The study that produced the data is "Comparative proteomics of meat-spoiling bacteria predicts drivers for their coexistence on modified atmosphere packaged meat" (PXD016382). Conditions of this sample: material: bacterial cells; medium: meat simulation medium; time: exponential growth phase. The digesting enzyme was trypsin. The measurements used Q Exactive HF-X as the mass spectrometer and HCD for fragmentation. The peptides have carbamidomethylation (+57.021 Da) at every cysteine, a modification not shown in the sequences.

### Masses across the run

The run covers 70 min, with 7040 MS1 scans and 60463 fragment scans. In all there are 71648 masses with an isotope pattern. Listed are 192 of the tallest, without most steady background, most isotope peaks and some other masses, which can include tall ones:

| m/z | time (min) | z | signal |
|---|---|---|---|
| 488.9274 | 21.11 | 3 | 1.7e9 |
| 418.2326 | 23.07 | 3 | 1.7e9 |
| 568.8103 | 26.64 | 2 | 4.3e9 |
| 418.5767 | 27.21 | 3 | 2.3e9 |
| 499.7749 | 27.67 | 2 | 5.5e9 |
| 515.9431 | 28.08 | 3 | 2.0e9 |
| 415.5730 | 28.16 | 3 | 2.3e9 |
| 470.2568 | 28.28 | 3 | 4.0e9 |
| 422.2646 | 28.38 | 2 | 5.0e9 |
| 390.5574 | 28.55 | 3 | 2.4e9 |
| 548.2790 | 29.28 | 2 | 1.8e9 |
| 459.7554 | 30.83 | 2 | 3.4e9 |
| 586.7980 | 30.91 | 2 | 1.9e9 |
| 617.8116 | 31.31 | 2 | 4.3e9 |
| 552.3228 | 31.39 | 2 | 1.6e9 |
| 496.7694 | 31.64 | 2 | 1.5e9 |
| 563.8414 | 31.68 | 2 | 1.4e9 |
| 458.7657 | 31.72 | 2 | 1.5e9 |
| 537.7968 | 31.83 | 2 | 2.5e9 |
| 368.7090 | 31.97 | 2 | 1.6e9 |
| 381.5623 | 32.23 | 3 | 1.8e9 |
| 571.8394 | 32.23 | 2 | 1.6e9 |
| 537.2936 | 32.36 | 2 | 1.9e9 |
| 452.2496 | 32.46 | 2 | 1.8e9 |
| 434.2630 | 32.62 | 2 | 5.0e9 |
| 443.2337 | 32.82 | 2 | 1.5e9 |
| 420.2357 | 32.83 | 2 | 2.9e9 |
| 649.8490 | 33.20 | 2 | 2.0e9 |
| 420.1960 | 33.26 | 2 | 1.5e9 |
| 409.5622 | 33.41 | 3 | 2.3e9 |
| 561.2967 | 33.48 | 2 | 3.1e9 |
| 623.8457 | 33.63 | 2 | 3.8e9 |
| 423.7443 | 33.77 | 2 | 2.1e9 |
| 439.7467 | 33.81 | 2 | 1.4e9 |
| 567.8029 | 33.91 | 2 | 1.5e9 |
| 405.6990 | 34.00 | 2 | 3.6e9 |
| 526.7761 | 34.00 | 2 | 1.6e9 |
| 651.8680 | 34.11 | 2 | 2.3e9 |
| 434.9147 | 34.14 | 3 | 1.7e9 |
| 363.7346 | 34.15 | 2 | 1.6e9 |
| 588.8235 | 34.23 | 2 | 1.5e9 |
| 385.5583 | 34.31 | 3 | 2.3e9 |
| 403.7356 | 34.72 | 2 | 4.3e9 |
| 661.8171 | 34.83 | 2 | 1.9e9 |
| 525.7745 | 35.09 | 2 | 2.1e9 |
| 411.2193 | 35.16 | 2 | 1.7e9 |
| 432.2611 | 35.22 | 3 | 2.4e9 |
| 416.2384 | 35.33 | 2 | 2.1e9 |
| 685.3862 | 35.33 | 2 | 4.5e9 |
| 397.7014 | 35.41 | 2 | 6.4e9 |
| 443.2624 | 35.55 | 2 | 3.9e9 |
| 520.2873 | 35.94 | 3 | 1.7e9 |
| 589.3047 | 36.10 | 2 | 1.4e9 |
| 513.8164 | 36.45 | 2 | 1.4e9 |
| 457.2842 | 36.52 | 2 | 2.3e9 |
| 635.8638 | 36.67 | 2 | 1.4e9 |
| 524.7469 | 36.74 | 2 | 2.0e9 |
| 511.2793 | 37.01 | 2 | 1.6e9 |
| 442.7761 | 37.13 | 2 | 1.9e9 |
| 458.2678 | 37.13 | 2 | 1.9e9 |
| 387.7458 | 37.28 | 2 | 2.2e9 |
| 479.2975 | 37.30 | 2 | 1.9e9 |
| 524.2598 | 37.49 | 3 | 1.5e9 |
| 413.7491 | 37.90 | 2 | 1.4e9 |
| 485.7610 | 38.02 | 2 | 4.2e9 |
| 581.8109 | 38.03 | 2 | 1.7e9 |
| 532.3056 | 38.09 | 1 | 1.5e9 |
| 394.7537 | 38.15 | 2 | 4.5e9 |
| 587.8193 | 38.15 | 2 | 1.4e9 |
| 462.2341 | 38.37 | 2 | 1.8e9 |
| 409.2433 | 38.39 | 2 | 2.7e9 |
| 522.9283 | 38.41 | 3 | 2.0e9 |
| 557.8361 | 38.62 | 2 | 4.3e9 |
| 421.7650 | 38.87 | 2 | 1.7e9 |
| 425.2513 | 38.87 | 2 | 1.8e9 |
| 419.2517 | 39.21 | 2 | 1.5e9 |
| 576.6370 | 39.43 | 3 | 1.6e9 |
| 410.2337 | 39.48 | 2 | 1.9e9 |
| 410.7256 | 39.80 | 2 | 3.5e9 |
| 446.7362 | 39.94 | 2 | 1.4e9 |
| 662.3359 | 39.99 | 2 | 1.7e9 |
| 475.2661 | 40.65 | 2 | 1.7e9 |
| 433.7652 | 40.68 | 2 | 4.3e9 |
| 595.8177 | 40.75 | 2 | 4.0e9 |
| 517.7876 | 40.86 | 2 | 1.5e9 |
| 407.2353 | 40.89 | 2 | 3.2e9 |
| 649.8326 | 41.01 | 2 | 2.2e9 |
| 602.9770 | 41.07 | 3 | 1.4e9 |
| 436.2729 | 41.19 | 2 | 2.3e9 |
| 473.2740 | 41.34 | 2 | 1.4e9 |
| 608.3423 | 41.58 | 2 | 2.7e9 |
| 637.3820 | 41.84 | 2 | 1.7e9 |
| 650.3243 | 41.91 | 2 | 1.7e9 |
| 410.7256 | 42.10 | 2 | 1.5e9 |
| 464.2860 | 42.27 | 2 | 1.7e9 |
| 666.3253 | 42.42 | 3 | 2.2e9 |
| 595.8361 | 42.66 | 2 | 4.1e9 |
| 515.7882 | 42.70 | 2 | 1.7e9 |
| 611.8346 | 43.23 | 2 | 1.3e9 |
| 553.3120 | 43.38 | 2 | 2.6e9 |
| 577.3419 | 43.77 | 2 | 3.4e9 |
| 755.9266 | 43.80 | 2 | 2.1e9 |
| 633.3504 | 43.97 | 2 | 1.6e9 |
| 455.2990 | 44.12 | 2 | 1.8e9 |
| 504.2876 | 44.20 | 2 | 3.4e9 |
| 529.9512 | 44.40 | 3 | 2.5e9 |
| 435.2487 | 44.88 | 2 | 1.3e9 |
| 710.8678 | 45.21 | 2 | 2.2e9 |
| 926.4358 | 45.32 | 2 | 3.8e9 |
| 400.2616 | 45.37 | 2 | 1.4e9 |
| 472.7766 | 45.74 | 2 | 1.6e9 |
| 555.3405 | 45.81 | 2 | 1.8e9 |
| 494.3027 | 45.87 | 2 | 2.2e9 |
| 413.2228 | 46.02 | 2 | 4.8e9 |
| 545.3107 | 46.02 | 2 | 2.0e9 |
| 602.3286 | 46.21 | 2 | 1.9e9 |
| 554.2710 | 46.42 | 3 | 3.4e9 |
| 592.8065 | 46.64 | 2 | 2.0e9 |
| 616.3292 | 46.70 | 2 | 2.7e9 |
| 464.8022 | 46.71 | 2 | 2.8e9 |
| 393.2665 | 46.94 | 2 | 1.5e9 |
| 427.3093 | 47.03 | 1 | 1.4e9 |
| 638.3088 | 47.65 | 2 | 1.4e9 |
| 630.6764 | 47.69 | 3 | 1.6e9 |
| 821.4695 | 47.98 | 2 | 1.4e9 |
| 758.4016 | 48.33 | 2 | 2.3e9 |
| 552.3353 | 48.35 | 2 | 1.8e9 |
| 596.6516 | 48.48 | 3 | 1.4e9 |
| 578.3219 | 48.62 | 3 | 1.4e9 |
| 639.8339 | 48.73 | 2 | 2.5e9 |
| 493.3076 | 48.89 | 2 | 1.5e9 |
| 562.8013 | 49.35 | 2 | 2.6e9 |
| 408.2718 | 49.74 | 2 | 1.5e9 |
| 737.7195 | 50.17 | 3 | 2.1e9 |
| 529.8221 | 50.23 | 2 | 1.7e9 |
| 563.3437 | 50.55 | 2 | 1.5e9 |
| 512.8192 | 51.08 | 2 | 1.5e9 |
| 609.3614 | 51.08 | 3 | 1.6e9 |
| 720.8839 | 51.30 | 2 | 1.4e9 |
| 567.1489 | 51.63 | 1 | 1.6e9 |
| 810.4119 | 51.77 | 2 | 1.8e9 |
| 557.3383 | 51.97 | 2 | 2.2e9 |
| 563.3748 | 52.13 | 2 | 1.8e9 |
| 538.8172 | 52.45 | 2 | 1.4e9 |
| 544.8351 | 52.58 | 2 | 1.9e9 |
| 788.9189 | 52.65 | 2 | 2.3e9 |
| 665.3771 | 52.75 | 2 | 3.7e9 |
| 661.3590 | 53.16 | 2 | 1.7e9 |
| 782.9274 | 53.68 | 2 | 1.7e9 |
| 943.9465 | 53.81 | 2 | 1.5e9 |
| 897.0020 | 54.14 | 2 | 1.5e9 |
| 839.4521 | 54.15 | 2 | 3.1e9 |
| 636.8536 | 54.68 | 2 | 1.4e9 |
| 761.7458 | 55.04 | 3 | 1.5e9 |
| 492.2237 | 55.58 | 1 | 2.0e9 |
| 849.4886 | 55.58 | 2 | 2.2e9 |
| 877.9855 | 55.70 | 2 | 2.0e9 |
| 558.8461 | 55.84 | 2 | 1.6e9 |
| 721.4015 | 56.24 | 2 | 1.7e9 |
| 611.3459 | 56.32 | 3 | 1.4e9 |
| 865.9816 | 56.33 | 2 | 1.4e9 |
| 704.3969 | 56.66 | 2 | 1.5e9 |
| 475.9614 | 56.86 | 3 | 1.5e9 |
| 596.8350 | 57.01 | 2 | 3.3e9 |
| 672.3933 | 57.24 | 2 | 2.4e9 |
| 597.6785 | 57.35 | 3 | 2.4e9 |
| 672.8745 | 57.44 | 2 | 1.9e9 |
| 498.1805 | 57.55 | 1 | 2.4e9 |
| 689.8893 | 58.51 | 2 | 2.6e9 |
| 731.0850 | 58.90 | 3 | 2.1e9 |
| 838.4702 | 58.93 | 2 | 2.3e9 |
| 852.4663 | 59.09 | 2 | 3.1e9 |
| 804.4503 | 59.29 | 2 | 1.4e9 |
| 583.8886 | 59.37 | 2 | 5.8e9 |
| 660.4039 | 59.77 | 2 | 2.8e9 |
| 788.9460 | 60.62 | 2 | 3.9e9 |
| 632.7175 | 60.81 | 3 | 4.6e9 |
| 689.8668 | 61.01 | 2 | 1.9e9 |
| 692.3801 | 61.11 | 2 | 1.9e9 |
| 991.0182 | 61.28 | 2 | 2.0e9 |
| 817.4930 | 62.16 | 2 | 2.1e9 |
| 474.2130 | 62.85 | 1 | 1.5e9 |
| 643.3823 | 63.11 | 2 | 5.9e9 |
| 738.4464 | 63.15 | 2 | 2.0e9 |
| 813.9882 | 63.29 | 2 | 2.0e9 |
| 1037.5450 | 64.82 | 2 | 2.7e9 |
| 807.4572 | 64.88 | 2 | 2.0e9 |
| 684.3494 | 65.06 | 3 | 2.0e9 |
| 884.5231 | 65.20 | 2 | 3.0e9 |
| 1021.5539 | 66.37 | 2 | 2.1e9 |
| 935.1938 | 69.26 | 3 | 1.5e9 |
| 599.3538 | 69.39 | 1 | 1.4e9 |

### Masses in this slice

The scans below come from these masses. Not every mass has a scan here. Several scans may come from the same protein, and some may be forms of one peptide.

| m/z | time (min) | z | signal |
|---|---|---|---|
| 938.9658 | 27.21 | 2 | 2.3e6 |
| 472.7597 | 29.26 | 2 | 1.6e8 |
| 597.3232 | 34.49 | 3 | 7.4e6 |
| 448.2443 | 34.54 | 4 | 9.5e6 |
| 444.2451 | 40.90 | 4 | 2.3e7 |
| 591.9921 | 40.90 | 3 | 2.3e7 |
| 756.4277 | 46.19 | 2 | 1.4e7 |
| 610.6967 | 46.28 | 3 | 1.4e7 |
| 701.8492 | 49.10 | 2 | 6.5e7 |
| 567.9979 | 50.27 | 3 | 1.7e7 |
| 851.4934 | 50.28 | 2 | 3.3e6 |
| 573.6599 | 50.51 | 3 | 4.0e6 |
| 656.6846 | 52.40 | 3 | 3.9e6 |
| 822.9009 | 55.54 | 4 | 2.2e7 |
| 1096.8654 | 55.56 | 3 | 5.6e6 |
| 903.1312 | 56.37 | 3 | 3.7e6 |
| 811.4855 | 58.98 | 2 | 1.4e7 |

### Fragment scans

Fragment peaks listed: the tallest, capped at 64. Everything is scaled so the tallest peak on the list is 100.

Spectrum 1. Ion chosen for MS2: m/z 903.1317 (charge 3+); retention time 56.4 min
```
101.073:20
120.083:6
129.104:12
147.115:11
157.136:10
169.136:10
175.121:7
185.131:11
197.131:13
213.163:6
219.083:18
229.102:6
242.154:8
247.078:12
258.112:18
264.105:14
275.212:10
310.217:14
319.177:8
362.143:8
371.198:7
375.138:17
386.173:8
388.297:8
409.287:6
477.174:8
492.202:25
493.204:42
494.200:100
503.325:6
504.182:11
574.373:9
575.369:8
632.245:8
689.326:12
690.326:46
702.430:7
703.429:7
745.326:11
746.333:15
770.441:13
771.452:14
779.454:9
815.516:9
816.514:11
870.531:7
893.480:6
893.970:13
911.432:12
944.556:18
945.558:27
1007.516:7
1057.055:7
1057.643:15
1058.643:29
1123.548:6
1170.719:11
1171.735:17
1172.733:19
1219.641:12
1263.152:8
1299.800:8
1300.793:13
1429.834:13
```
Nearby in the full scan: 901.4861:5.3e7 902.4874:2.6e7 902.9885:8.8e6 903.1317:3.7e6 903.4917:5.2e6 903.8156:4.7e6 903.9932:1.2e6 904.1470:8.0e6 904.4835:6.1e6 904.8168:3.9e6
Best match: LRQTTALSDGTLFEYVDSQYVGSR via the M+1 peak (30%)
From: GntR family transcriptional regulator (BTBSAS_10168, A0A1D2KX73), if the peptide is right
Peak labels:
m/z 120.083: immonium F
m/z 175.121: y1
m/z 319.177: y3
m/z 911.432: y8

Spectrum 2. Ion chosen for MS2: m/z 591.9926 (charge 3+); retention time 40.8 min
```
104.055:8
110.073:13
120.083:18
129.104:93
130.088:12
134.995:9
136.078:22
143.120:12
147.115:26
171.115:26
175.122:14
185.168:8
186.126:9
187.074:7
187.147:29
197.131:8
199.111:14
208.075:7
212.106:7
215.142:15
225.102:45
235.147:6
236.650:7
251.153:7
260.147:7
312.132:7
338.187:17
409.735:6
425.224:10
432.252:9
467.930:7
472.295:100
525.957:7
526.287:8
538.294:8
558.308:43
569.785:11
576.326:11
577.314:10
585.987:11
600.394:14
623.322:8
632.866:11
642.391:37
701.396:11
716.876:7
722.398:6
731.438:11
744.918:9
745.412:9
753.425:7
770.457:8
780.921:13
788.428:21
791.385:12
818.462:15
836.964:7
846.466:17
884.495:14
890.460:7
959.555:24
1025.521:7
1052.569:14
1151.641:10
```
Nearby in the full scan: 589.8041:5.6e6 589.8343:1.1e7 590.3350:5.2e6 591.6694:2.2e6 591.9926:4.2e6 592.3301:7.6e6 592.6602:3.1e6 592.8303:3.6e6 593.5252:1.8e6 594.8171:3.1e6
Best match: TPSSHIVSFSMKPVTR (99%)
From: GntR family transcriptional regulator (BTBSAS_10168, A0A1D2KX73)
Peak labels:
m/z 104.055: immonium M
m/z 110.073: immonium H
m/z 120.083: immonium F
m/z 171.115: a2
m/z 175.122: y1
m/z 199.111: b2
m/z 236.650: y4^2
m/z 312.132: internal SSH
m/z 409.735: y7^2
m/z 472.295: y4
m/z 525.957: y14^3
m/z 526.287: y14^3 13C
m/z 558.308: y15^3
m/z 576.326: y10^2
m/z 585.987: precursor-H2O^3
m/z 600.394: y5
m/z 623.322: b6
m/z 632.866: y11^2
m/z 701.396: y12^2
m/z 722.398: b7
m/z 731.438: y6
m/z 744.918: y13^2
m/z 788.428: y14^2
m/z 818.462: y7
m/z 836.964: y15^2
m/z 1025.521: b10-H2O
m/z 1052.569: y9
m/z 1151.641: y10
Probably co-isolated: SHLSVDLVADK (2+), giving y1 147.115, b2 225.102, b3 338.187, b4 425.224, y4 432.252, y8 846.466, y9 959.555

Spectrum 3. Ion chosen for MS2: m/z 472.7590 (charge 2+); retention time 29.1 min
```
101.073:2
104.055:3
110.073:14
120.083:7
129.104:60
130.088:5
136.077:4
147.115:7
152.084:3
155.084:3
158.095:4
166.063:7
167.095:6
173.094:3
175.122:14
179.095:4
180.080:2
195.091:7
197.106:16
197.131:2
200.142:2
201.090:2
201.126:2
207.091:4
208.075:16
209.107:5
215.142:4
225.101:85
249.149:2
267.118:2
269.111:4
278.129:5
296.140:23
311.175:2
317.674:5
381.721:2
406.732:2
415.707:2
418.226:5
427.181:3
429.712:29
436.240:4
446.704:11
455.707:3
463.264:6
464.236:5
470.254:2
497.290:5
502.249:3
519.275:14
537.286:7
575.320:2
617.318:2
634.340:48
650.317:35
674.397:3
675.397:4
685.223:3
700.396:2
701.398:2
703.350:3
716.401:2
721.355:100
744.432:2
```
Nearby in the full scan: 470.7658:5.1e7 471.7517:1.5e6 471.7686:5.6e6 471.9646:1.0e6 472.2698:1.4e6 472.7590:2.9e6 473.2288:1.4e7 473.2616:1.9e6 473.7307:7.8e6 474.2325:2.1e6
Best match: [-17.0265]-QAKPTFNR (98%)
From: Cell division protein FtsZ (ftsZ, A0A1D2K4K9)
Peak labels:
m/z 101.073: immonium Q
m/z 120.083: immonium F
m/z 155.084: a2
m/z 158.095: y1-NH3
m/z 175.122: y1
m/z 311.175: b3
m/z 317.674: y5^2
m/z 381.721: y6^2
m/z 436.240: y3
m/z 519.275: y4-H2O
m/z 537.286: y4
m/z 617.318: y5-NH3
m/z 634.340: y5
m/z 744.432: y6-H2O
Probably co-isolated: SHAMTGWR (2+), giving b2 225.101, b3 296.140, y3 418.226, b4 427.181, y5 650.317, y6 721.355

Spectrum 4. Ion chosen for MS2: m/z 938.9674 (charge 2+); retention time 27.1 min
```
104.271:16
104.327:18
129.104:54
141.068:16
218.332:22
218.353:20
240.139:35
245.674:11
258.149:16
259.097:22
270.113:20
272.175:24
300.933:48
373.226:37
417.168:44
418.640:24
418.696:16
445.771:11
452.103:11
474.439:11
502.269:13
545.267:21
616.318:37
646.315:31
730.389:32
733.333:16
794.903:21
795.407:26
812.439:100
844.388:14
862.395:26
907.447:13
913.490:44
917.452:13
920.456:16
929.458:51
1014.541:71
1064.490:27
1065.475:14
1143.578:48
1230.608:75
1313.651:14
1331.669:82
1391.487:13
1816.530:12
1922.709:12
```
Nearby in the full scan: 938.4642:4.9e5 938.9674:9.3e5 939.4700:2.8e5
Best match: GTEEKTSETTPVNETPR via the M+1 peak (99%)
From: Cell division protein FtsZ (ftsZ, A0A1D2K4K9)
Peak labels:
m/z 141.068: b2-H2O
m/z 240.139: internal EK-H2O
m/z 258.149: internal EK
m/z 259.097: internal EE
m/z 270.113: b3-H2O
m/z 272.175: y2
m/z 373.226: y3
m/z 417.168: b4
m/z 502.269: y4
m/z 545.267: b5
m/z 616.318: y5
m/z 646.315: b6
m/z 730.389: y13^2
m/z 733.333: b7
m/z 794.903: y14^2
m/z 795.407: y7-NH3
m/z 812.439: y7
m/z 844.388: b8-H2O
m/z 862.395: b8
m/z 913.490: y8
m/z 929.458: precursor-H2O^2
m/z 1014.541: y9
m/z 1064.490: b10
m/z 1143.578: y10
m/z 1230.608: y11
m/z 1313.651: y12-H2O
m/z 1331.669: y12

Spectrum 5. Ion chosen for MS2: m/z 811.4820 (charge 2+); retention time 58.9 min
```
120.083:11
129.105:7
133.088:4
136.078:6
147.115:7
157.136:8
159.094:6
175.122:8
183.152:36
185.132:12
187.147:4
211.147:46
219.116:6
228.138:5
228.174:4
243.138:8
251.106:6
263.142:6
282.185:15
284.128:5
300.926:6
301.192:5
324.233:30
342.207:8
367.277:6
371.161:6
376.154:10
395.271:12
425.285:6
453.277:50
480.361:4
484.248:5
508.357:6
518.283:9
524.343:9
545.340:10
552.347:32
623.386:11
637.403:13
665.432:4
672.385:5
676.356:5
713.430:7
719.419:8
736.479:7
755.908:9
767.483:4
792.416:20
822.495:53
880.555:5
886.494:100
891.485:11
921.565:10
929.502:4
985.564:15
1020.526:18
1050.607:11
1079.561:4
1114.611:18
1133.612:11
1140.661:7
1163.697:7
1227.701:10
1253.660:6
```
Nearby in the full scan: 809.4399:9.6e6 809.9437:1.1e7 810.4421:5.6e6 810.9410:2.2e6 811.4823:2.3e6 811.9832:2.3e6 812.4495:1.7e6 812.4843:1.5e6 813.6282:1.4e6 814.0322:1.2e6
Best match: IAPLLEVPLGTPVM[+15.9949]R (99%)
From: GntR family transcriptional regulator (BTBSAS_10168, A0A1D2KX73)
Peak labels:
m/z 157.136: a2
m/z 175.122: y1
m/z 185.132: b2
m/z 282.185: b3
m/z 324.233: internal PLL
m/z 342.207: internal LEV
m/z 367.277: a4
m/z 395.271: b4
m/z 453.277: internal PLLE
m/z 480.361: a5
m/z 508.357: b5
m/z 518.283: y4
m/z 552.347: internal PLLEV
m/z 637.403: b6
m/z 676.356: y6
m/z 719.419: y13^2
m/z 736.479: b7
m/z 822.495: y8-CH4SO
m/z 886.494: y8
m/z 921.565: y9-CH4SO
m/z 985.564: y9
m/z 1050.607: y10-CH4SO
m/z 1114.611: y10
m/z 1163.697: y11-CH4SO
m/z 1227.701: y11

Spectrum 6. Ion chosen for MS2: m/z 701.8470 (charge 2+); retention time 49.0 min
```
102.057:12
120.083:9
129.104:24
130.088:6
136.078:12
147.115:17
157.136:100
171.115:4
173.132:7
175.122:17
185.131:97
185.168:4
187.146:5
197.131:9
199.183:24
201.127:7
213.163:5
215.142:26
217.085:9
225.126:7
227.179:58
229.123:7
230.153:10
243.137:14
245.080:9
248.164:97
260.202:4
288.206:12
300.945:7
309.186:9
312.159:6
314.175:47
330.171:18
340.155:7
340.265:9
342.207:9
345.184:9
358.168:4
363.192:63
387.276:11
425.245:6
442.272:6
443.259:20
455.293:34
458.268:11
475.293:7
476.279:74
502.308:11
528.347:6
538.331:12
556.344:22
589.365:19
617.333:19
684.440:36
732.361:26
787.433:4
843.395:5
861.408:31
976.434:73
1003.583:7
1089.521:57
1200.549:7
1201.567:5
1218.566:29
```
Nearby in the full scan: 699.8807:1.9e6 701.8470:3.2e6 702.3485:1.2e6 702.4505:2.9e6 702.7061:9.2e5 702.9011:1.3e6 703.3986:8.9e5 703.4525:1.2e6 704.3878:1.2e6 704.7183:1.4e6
Best match: ALELDEDDDVLR (99%)
From: GntR family transcriptional regulator (BTBSAS_10168, A0A1D2KX73)
Peak labels:
m/z 102.057: immonium E
m/z 157.136: a2
m/z 175.122: y1
m/z 185.131: b2
m/z 185.168: internal VL-CO
m/z 201.127: internal LD-CO
m/z 213.163: internal VL
m/z 215.142: internal LE-CO
m/z 217.085: internal DE-CO
m/z 225.126: internal LE-H2O
m/z 229.123: internal LD
m/z 243.137: internal LE
m/z 245.080: internal DE
m/z 288.206: y2
m/z 314.175: b3
m/z 358.168: y6-NH3^2
m/z 387.276: y3
m/z 502.308: y4
m/z 617.333: y5
m/z 732.361: y6
m/z 843.395: y7-H2O
m/z 861.408: y7
m/z 976.434: y8
m/z 1089.521: y9
m/z 1200.549: y10-H2O
m/z 1218.566: y10

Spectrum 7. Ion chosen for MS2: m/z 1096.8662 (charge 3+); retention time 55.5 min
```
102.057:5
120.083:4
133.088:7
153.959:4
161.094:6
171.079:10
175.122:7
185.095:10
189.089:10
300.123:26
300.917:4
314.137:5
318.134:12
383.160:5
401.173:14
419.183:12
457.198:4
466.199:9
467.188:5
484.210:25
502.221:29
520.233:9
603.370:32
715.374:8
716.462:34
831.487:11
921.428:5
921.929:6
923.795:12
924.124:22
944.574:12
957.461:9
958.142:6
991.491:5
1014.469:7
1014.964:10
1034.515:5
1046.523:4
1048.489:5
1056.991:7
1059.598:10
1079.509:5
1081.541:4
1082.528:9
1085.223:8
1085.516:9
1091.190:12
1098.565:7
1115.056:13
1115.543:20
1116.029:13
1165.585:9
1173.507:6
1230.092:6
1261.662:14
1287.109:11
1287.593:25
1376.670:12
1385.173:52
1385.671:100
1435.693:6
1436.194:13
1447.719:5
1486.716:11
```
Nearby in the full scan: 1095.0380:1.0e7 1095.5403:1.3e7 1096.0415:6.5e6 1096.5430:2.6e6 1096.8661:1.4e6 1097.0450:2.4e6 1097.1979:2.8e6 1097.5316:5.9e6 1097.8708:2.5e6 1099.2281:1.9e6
Best match: TSETTPVNETPRHDFEADSDDLDIPAFLR (99%)
From: Cell division protein FtsZ (ftsZ, A0A1D2K4K9)
Peak labels:
m/z 102.057: immonium E
m/z 120.083: immonium F
m/z 161.094: a2
m/z 171.079: b2-H2O
m/z 175.122: y1
m/z 189.089: b2
m/z 300.123: b3-H2O
m/z 318.134: b3
m/z 401.173: b4-H2O
m/z 419.183: b4
m/z 502.221: b5-H2O
m/z 520.233: b5
m/z 603.370: y5
m/z 715.374: y13-H2O^2
m/z 716.462: y6
m/z 831.487: y7
m/z 921.428: b16^2
m/z 921.929: b16^2 13C
m/z 944.574: y8
m/z 1014.469: b18^2
m/z 1014.964: b18^2 13C
m/z 1059.598: y9
m/z 1091.190: precursor-NH3^3
m/z 1115.056: y19^2
m/z 1165.585: y20^2
m/z 1230.092: y21^2
m/z 1261.662: y11
m/z 1287.109: y22^2
m/z 1376.670: y12
m/z 1385.173: y24^2
m/z 1385.671: y24^2 13C
m/z 1435.693: y25^2
m/z 1436.194: y25^2 13C
m/z 1447.719: y13

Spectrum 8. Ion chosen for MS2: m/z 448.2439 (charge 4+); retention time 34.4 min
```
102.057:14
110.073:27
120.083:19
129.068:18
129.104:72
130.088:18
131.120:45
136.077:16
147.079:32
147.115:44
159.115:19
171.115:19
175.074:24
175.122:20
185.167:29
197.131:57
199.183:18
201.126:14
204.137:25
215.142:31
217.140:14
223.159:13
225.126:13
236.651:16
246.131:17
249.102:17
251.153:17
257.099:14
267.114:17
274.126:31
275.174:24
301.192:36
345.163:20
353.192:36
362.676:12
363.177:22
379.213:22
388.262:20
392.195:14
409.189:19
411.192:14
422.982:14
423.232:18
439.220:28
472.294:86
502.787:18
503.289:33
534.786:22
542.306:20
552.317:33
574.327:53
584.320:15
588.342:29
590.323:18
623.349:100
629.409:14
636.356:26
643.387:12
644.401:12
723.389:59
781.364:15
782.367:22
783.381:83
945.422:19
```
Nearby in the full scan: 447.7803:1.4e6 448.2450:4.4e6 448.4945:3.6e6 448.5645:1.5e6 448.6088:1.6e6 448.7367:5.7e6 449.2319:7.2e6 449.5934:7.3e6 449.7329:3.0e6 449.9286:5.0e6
Relative to scan 2, this peptide measures about 15.99 Da heavier. The peaks in common include scan 2's y1, y4 and y4^2. Moved by the same mass, divided by the ion's charge: that scan's y10^2 to 584.320.
Best match: TPSSHIVSFSM[+15.9949]KPVTR (90%)
From: GntR family transcriptional regulator (BTBSAS_10168, A0A1D2KX73)
Peak labels:
m/z 110.073: immonium H
m/z 120.083: immonium F
m/z 171.115: a2
m/z 175.122: y1
m/z 236.651: y4^2
m/z 422.982: y15^4
m/z 423.232: y15^4 13C
m/z 472.294: y4
m/z 502.787: y9-CH4SO^2
m/z 534.786: y9^2
m/z 584.320: y10^2

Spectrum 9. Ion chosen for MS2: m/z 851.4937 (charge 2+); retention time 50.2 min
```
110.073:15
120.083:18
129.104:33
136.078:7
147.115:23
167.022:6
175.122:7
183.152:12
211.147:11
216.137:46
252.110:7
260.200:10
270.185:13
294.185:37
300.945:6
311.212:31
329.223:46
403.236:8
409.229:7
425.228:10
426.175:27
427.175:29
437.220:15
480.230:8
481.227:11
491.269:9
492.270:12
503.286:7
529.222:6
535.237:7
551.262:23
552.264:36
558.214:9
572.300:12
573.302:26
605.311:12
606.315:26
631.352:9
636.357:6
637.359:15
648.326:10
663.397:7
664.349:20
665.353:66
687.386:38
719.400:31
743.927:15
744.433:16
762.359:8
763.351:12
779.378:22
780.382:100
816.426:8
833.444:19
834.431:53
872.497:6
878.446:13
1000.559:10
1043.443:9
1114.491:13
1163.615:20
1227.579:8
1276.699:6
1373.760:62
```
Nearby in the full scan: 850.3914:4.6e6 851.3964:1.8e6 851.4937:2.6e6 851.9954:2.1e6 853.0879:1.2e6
Best match: SKLPIYQQIQNEIK (99%)
From: GntR family transcriptional regulator (BTBSAS_10168, A0A1D2KX73)
Peak labels:
m/z 129.104: y1-H2O
m/z 136.078: immonium Y
m/z 147.115: y1
m/z 216.137: b2
m/z 260.200: y2
m/z 311.212: b3-H2O
m/z 329.223: b3
m/z 492.270: y8-NH3^2
m/z 503.286: y4
m/z 573.302: y9-H2O^2
m/z 631.352: y5
m/z 687.386: y11^2
m/z 743.927: y12^2
m/z 744.433: y6
m/z 872.497: y7
m/z 1000.559: y8
m/z 1163.615: y9
m/z 1276.699: y10
m/z 1373.760: y11

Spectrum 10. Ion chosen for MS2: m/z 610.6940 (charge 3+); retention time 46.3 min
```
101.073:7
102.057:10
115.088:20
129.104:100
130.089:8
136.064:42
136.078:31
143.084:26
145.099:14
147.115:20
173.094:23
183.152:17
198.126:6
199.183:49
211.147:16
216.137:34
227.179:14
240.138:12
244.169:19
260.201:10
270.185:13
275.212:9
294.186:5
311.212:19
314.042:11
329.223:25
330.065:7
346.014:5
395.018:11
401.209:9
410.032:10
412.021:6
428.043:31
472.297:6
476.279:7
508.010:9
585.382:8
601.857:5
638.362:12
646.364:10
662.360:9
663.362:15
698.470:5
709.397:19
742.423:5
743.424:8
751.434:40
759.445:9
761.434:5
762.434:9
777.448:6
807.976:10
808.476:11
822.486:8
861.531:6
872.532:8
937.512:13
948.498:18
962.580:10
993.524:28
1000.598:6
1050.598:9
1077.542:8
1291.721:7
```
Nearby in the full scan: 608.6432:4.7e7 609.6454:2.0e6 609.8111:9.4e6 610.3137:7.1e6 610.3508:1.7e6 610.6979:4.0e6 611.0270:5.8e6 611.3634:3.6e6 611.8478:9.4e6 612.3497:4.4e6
Compared with scan 9, the neutral mass is about 128.09 Da heavier. The peaks in common include that scan's b2, b3 and y1. Shifted by that mass, divided by the ion's charge: that scan's y5 to 759.445 (y6 here), y6 to 872.532 (y7 here), y7 to 1000.598 (y8 here), y9 to 1291.721 (y10 here), y11^2 to 751.434 (y12^2 here).
Best match: SKLPIYQQIQNEIKK (99%)
From: GntR family transcriptional regulator (BTBSAS_10168, A0A1D2KX73)
Peak labels:
m/z 101.073: immonium Q
m/z 102.057: immonium E
m/z 129.104: y1-H2O
m/z 130.089: y1-NH3
m/z 136.078: immonium Y
m/z 147.115: y1
m/z 198.126: b2-H2O
m/z 216.137: b2
m/z 270.185: b5^2
m/z 275.212: y2
m/z 311.212: b3-H2O
m/z 329.223: b3
m/z 646.364: y10^2
m/z 742.423: y6-NH3
m/z 743.424: internal PIYQQI
m/z 751.434: y12^2
m/z 759.445: y6
m/z 807.976: y13^2
m/z 808.476: y13^2 13C
m/z 872.532: y7
m/z 1000.598: y8
m/z 1291.721: y10

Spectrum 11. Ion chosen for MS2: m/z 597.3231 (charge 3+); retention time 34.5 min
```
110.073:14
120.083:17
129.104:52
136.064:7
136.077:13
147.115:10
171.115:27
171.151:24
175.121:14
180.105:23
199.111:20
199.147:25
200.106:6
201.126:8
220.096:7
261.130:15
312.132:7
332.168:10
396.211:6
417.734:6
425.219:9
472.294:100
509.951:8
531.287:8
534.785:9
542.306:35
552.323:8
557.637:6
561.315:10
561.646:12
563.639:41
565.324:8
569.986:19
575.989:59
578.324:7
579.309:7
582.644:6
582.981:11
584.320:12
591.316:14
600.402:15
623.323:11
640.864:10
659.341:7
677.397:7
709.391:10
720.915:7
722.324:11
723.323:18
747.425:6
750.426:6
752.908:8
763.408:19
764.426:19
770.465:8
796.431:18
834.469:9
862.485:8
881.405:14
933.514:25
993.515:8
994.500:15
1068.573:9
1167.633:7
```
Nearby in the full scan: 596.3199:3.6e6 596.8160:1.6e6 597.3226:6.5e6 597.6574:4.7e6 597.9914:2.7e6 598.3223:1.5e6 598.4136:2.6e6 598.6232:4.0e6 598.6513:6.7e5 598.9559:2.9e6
The same neutral mass as scan 8, in a different charge state and at about the same time. The peaks in common include scan 8's y1, y4, y9^2 and y10^2.
Best match: TPSSHIVSFSM[+15.9949]KPVTR (99%)
From: GntR family transcriptional regulator (BTBSAS_10168, A0A1D2KX73)
Peak labels:
m/z 110.073: immonium H
m/z 120.083: immonium F
m/z 171.115: a2
m/z 175.121: y1
m/z 199.111: b2
m/z 312.132: internal SSH
m/z 396.211: b8-H2O^2
m/z 417.734: y7^2
m/z 425.219: internal SSHI
m/z 472.294: y4
m/z 531.287: y14^3
m/z 534.785: y9^2
m/z 552.323: y10-CH4SO^2
m/z 563.639: y15^3
m/z 575.989: precursor-CH4SO^3
m/z 584.320: y10^2
m/z 591.316: precursor-H2O^3
m/z 623.323: b6
m/z 640.864: y11^2
m/z 677.397: y12-CH4SO^2
m/z 709.391: y12^2
m/z 720.915: y13-CH4SO^2
m/z 747.425: y6
m/z 752.908: y13^2
m/z 764.426: y14-CH4SO^2
m/z 770.465: y7-CH4SO
m/z 796.431: y14^2
m/z 834.469: y7
m/z 1068.573: y9
m/z 1167.633: y10

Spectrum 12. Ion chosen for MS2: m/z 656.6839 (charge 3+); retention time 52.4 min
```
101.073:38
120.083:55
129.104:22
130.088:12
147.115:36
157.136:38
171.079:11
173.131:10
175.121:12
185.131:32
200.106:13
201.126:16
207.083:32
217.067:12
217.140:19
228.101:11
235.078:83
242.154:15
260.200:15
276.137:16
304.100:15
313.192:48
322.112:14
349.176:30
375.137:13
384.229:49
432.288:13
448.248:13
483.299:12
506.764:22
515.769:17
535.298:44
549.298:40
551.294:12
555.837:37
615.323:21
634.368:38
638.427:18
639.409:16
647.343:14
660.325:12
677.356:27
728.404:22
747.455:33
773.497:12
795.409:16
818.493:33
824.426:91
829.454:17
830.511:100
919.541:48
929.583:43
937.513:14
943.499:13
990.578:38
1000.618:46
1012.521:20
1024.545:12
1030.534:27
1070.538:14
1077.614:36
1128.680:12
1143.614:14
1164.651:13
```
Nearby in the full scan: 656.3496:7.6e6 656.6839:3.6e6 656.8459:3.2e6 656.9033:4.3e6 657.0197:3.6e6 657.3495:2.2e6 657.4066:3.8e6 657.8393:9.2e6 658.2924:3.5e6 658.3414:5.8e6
Best match: LTRDELTNSLFQTVSDK via the M+1 peak (99%)
From: GntR family transcriptional regulator (BTBSAS_10168, A0A1D2KX73)
Peak labels:
m/z 101.073: immonium Q
m/z 120.083: immonium F
m/z 129.104: y1-H2O
m/z 130.088: y1-NH3
m/z 147.115: y1
m/z 349.176: y3
m/z 448.248: y4
m/z 506.764: b9-H2O^2
m/z 515.769: b9^2
m/z 549.298: y5
m/z 615.323: b5
m/z 660.325: y6-NH3
m/z 677.356: y6
m/z 728.404: b6
m/z 824.426: y7
m/z 829.454: b7
m/z 937.513: y8
m/z 943.499: b8
m/z 1012.521: b9-H2O
m/z 1024.545: y9
m/z 1030.534: b9
m/z 1143.614: b10

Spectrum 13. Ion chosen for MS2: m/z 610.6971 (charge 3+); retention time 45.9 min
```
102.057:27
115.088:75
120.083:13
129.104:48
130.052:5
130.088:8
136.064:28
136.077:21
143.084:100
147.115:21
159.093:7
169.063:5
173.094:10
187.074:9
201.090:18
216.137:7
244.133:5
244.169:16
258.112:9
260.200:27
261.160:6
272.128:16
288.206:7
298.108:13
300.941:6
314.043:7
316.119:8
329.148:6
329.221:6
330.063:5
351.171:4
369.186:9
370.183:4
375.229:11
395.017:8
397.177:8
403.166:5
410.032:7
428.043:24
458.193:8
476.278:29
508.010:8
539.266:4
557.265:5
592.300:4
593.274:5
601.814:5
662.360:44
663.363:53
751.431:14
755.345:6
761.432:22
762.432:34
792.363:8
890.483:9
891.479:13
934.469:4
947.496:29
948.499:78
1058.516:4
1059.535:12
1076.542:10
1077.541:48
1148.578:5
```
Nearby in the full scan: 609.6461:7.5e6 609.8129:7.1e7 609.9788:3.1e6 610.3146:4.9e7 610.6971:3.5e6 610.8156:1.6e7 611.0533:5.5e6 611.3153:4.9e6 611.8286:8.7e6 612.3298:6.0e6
Best match: SKLPIYQQIQNEIKK (45%) or KSKLPIYQQIQNEIK (15%)
From: GntR family transcriptional regulator (BTBSAS_10168, A0A1D2KX73), if the peptide is right
Peak labels for the leading candidate:
m/z 130.088: y1-NH3
m/z 136.077: immonium Y
m/z 147.115: y1
m/z 216.137: b2
m/z 329.221: b3
m/z 751.431: y12^2

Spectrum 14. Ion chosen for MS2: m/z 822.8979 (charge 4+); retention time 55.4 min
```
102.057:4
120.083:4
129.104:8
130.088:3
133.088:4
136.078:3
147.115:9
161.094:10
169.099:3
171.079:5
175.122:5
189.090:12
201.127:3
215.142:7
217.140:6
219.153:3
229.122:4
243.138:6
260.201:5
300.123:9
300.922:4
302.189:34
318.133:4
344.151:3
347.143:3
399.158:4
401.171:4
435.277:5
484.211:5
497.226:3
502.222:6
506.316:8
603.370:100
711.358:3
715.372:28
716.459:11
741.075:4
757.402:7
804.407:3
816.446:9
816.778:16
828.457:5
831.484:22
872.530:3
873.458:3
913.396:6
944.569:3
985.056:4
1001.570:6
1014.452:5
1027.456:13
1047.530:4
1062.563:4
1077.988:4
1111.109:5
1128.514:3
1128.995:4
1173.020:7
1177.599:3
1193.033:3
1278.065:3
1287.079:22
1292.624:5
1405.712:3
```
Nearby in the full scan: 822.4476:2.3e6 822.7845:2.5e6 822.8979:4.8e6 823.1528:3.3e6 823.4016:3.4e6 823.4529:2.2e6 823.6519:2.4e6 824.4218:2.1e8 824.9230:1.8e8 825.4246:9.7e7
Same neutral mass as scan 7, at another charge and at about the same time. The peaks in common include scan 7's b2, b3, y1, y5, y6, y7 and y8.
Best match: TSETTPVNETPRHDFEADSDDLDIPAFLR (90%)
From: Cell division protein FtsZ (ftsZ, A0A1D2K4K9)
Peak labels:
m/z 102.057: immonium E
m/z 120.083: immonium F
m/z 161.094: a2
m/z 169.099: internal PA
m/z 171.079: b2-H2O
m/z 175.122: y1
m/z 189.090: b2
m/z 201.127: internal DL-CO
m/z 229.122: internal DL
m/z 300.123: b3-H2O
m/z 302.189: y5^2
m/z 318.133: b3
m/z 344.151: internal DDL
m/z 401.171: b4-H2O
m/z 435.277: y3
m/z 502.222: b5-H2O
m/z 506.316: y4
m/z 603.370: y5
m/z 716.459: y6
m/z 831.484: y7
m/z 944.569: y8
m/z 1173.020: b21^2
m/z 1278.065: b23-H2O^2

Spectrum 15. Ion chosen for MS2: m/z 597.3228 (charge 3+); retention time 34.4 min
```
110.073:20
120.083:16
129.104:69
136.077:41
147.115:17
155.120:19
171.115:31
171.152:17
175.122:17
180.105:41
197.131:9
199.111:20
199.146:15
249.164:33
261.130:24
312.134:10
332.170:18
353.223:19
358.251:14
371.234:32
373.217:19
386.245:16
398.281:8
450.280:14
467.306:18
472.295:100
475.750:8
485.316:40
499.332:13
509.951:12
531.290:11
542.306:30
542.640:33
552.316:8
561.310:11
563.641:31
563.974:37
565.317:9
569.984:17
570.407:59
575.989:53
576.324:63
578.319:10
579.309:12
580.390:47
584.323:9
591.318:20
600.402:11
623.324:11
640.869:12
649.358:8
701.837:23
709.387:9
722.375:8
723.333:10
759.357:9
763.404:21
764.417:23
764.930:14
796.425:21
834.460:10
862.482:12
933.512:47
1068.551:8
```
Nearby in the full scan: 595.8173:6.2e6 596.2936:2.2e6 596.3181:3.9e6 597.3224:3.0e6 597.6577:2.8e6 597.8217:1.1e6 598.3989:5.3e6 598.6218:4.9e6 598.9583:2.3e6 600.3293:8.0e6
The same neutral mass as scan 8, at another charge and at about the same time. The peaks in common include scan 8's y1, y4 and y10^2.
Best match: TPSSHIVSFSM[+15.9949]KPVTR (90%)
From: GntR family transcriptional regulator (BTBSAS_10168, A0A1D2KX73)
Peak labels:
m/z 110.073: immonium H
m/z 120.083: immonium F
m/z 171.115: a2
m/z 175.122: y1
m/z 199.111: b2
m/z 312.134: internal SSH
m/z 472.295: y4
m/z 531.290: y14^3
m/z 563.641: y15^3
m/z 563.974: y15^3 13C
m/z 575.989: precursor-CH4SO^3
m/z 576.324: precursor-CH4SO^3 13C
m/z 584.323: y10^2
m/z 591.318: precursor-H2O^3
m/z 623.324: b6
m/z 640.869: y11^2
m/z 709.387: y12^2
m/z 796.425: y14^2
m/z 834.460: y7
m/z 1068.551: y9

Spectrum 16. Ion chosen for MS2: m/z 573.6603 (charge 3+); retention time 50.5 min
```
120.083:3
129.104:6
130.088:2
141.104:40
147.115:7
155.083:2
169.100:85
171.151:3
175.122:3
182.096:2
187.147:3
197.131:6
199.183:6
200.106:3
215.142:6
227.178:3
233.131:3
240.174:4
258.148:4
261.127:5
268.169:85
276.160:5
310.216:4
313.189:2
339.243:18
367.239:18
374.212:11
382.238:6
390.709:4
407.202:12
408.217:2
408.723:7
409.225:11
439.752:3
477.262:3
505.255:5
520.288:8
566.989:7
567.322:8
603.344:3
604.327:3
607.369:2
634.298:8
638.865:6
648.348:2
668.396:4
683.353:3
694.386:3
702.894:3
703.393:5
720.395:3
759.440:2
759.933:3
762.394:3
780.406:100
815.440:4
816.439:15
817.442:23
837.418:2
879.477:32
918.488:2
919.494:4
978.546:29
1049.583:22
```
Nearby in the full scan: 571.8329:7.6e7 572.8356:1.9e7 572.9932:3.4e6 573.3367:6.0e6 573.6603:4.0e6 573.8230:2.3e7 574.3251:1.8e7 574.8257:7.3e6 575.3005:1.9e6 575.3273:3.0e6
Best match: QAIQALVDDGVLYRR via the M+2 peak (90%)
From: GntR family transcriptional regulator (BTBSAS_10168, A0A1D2KX73)
Peak labels:
m/z 175.122: y1
m/z 182.096: b2-H2O
m/z 200.106: b2
m/z 313.189: b3
m/z 382.238: y6^2
m/z 439.752: y7^2
m/z 477.262: y3-NH3
m/z 566.989: precursor-H2O^3
m/z 567.322: precursor-NH3^3
m/z 603.344: y10^2
m/z 638.865: y11^2
m/z 694.386: y12-NH3^2
m/z 702.894: y12^2
m/z 703.393: y12^2 13C
m/z 759.440: y13^2

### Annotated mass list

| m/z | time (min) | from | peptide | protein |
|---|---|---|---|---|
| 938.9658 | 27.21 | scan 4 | GTEEKTSETTPVNETPR via the M+1 peak | ftsZ |
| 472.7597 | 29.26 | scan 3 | [-17.0265]-QAKPTFNR | ftsZ |
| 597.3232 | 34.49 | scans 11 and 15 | TPSSHIVSFSM[+15.9949]KPVTR | GntR family transcriptional regulator (A0A1D2KX73) |
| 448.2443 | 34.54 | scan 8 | TPSSHIVSFSM[+15.9949]KPVTR | GntR family transcriptional regulator (A0A1D2KX73) |
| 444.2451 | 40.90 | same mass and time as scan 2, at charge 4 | TPSSHIVSFSMKPVTR | GntR family transcriptional regulator (A0A1D2KX73) |
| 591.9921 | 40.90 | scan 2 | TPSSHIVSFSMKPVTR | GntR family transcriptional regulator (A0A1D2KX73) |
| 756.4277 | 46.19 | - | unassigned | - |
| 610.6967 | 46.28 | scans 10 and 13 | SKLPIYQQIQNEIKK | GntR family transcriptional regulator (A0A1D2KX73) |
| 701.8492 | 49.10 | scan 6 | ALELDEDDDVLR | GntR family transcriptional regulator (A0A1D2KX73) |
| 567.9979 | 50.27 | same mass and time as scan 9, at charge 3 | SKLPIYQQIQNEIK | GntR family transcriptional regulator (A0A1D2KX73) |
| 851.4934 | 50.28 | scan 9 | SKLPIYQQIQNEIK | GntR family transcriptional regulator (A0A1D2KX73) |
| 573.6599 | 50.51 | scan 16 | QAIQALVDDGVLYRR via the M+2 peak | GntR family transcriptional regulator (A0A1D2KX73) |
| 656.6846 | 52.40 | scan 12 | LTRDELTNSLFQTVSDK via the M+1 peak | GntR family transcriptional regulator (A0A1D2KX73) |
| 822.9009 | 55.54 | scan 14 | TSETTPVNETPRHDFEADSDDLDIPAFLR | ftsZ |
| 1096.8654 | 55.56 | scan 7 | TSETTPVNETPRHDFEADSDDLDIPAFLR | ftsZ |
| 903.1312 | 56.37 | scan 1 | LRQTTALSDGTLFEYVDSQYVGSR via the M+1 peak (only a guess) | GntR family transcriptional regulator (A0A1D2KX73), if the peptide is right |
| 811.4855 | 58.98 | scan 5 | IAPLLEVPLGTPVM[+15.9949]R | GntR family transcriptional regulator (A0A1D2KX73) |

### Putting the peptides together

- Scans 2, 5, 6, 8, 9, 10, 11, 12, 15 and 16: 7 peptides of GntR family transcriptional regulator (BTBSAS_10168, A0A1D2KX73). These scans cover residues 6-20, 52-66, 98-113, 118-129, 156-172 and 193-207 of its 241 residues. Scans 1 and 13 may belong here too.
- Scans 3, 4, 7 and 14: 3 peptides of Cell division protein FtsZ (ftsZ, A0A1D2K4K9). These scans cover residues 323-330 and 337-370 of its 376 residues.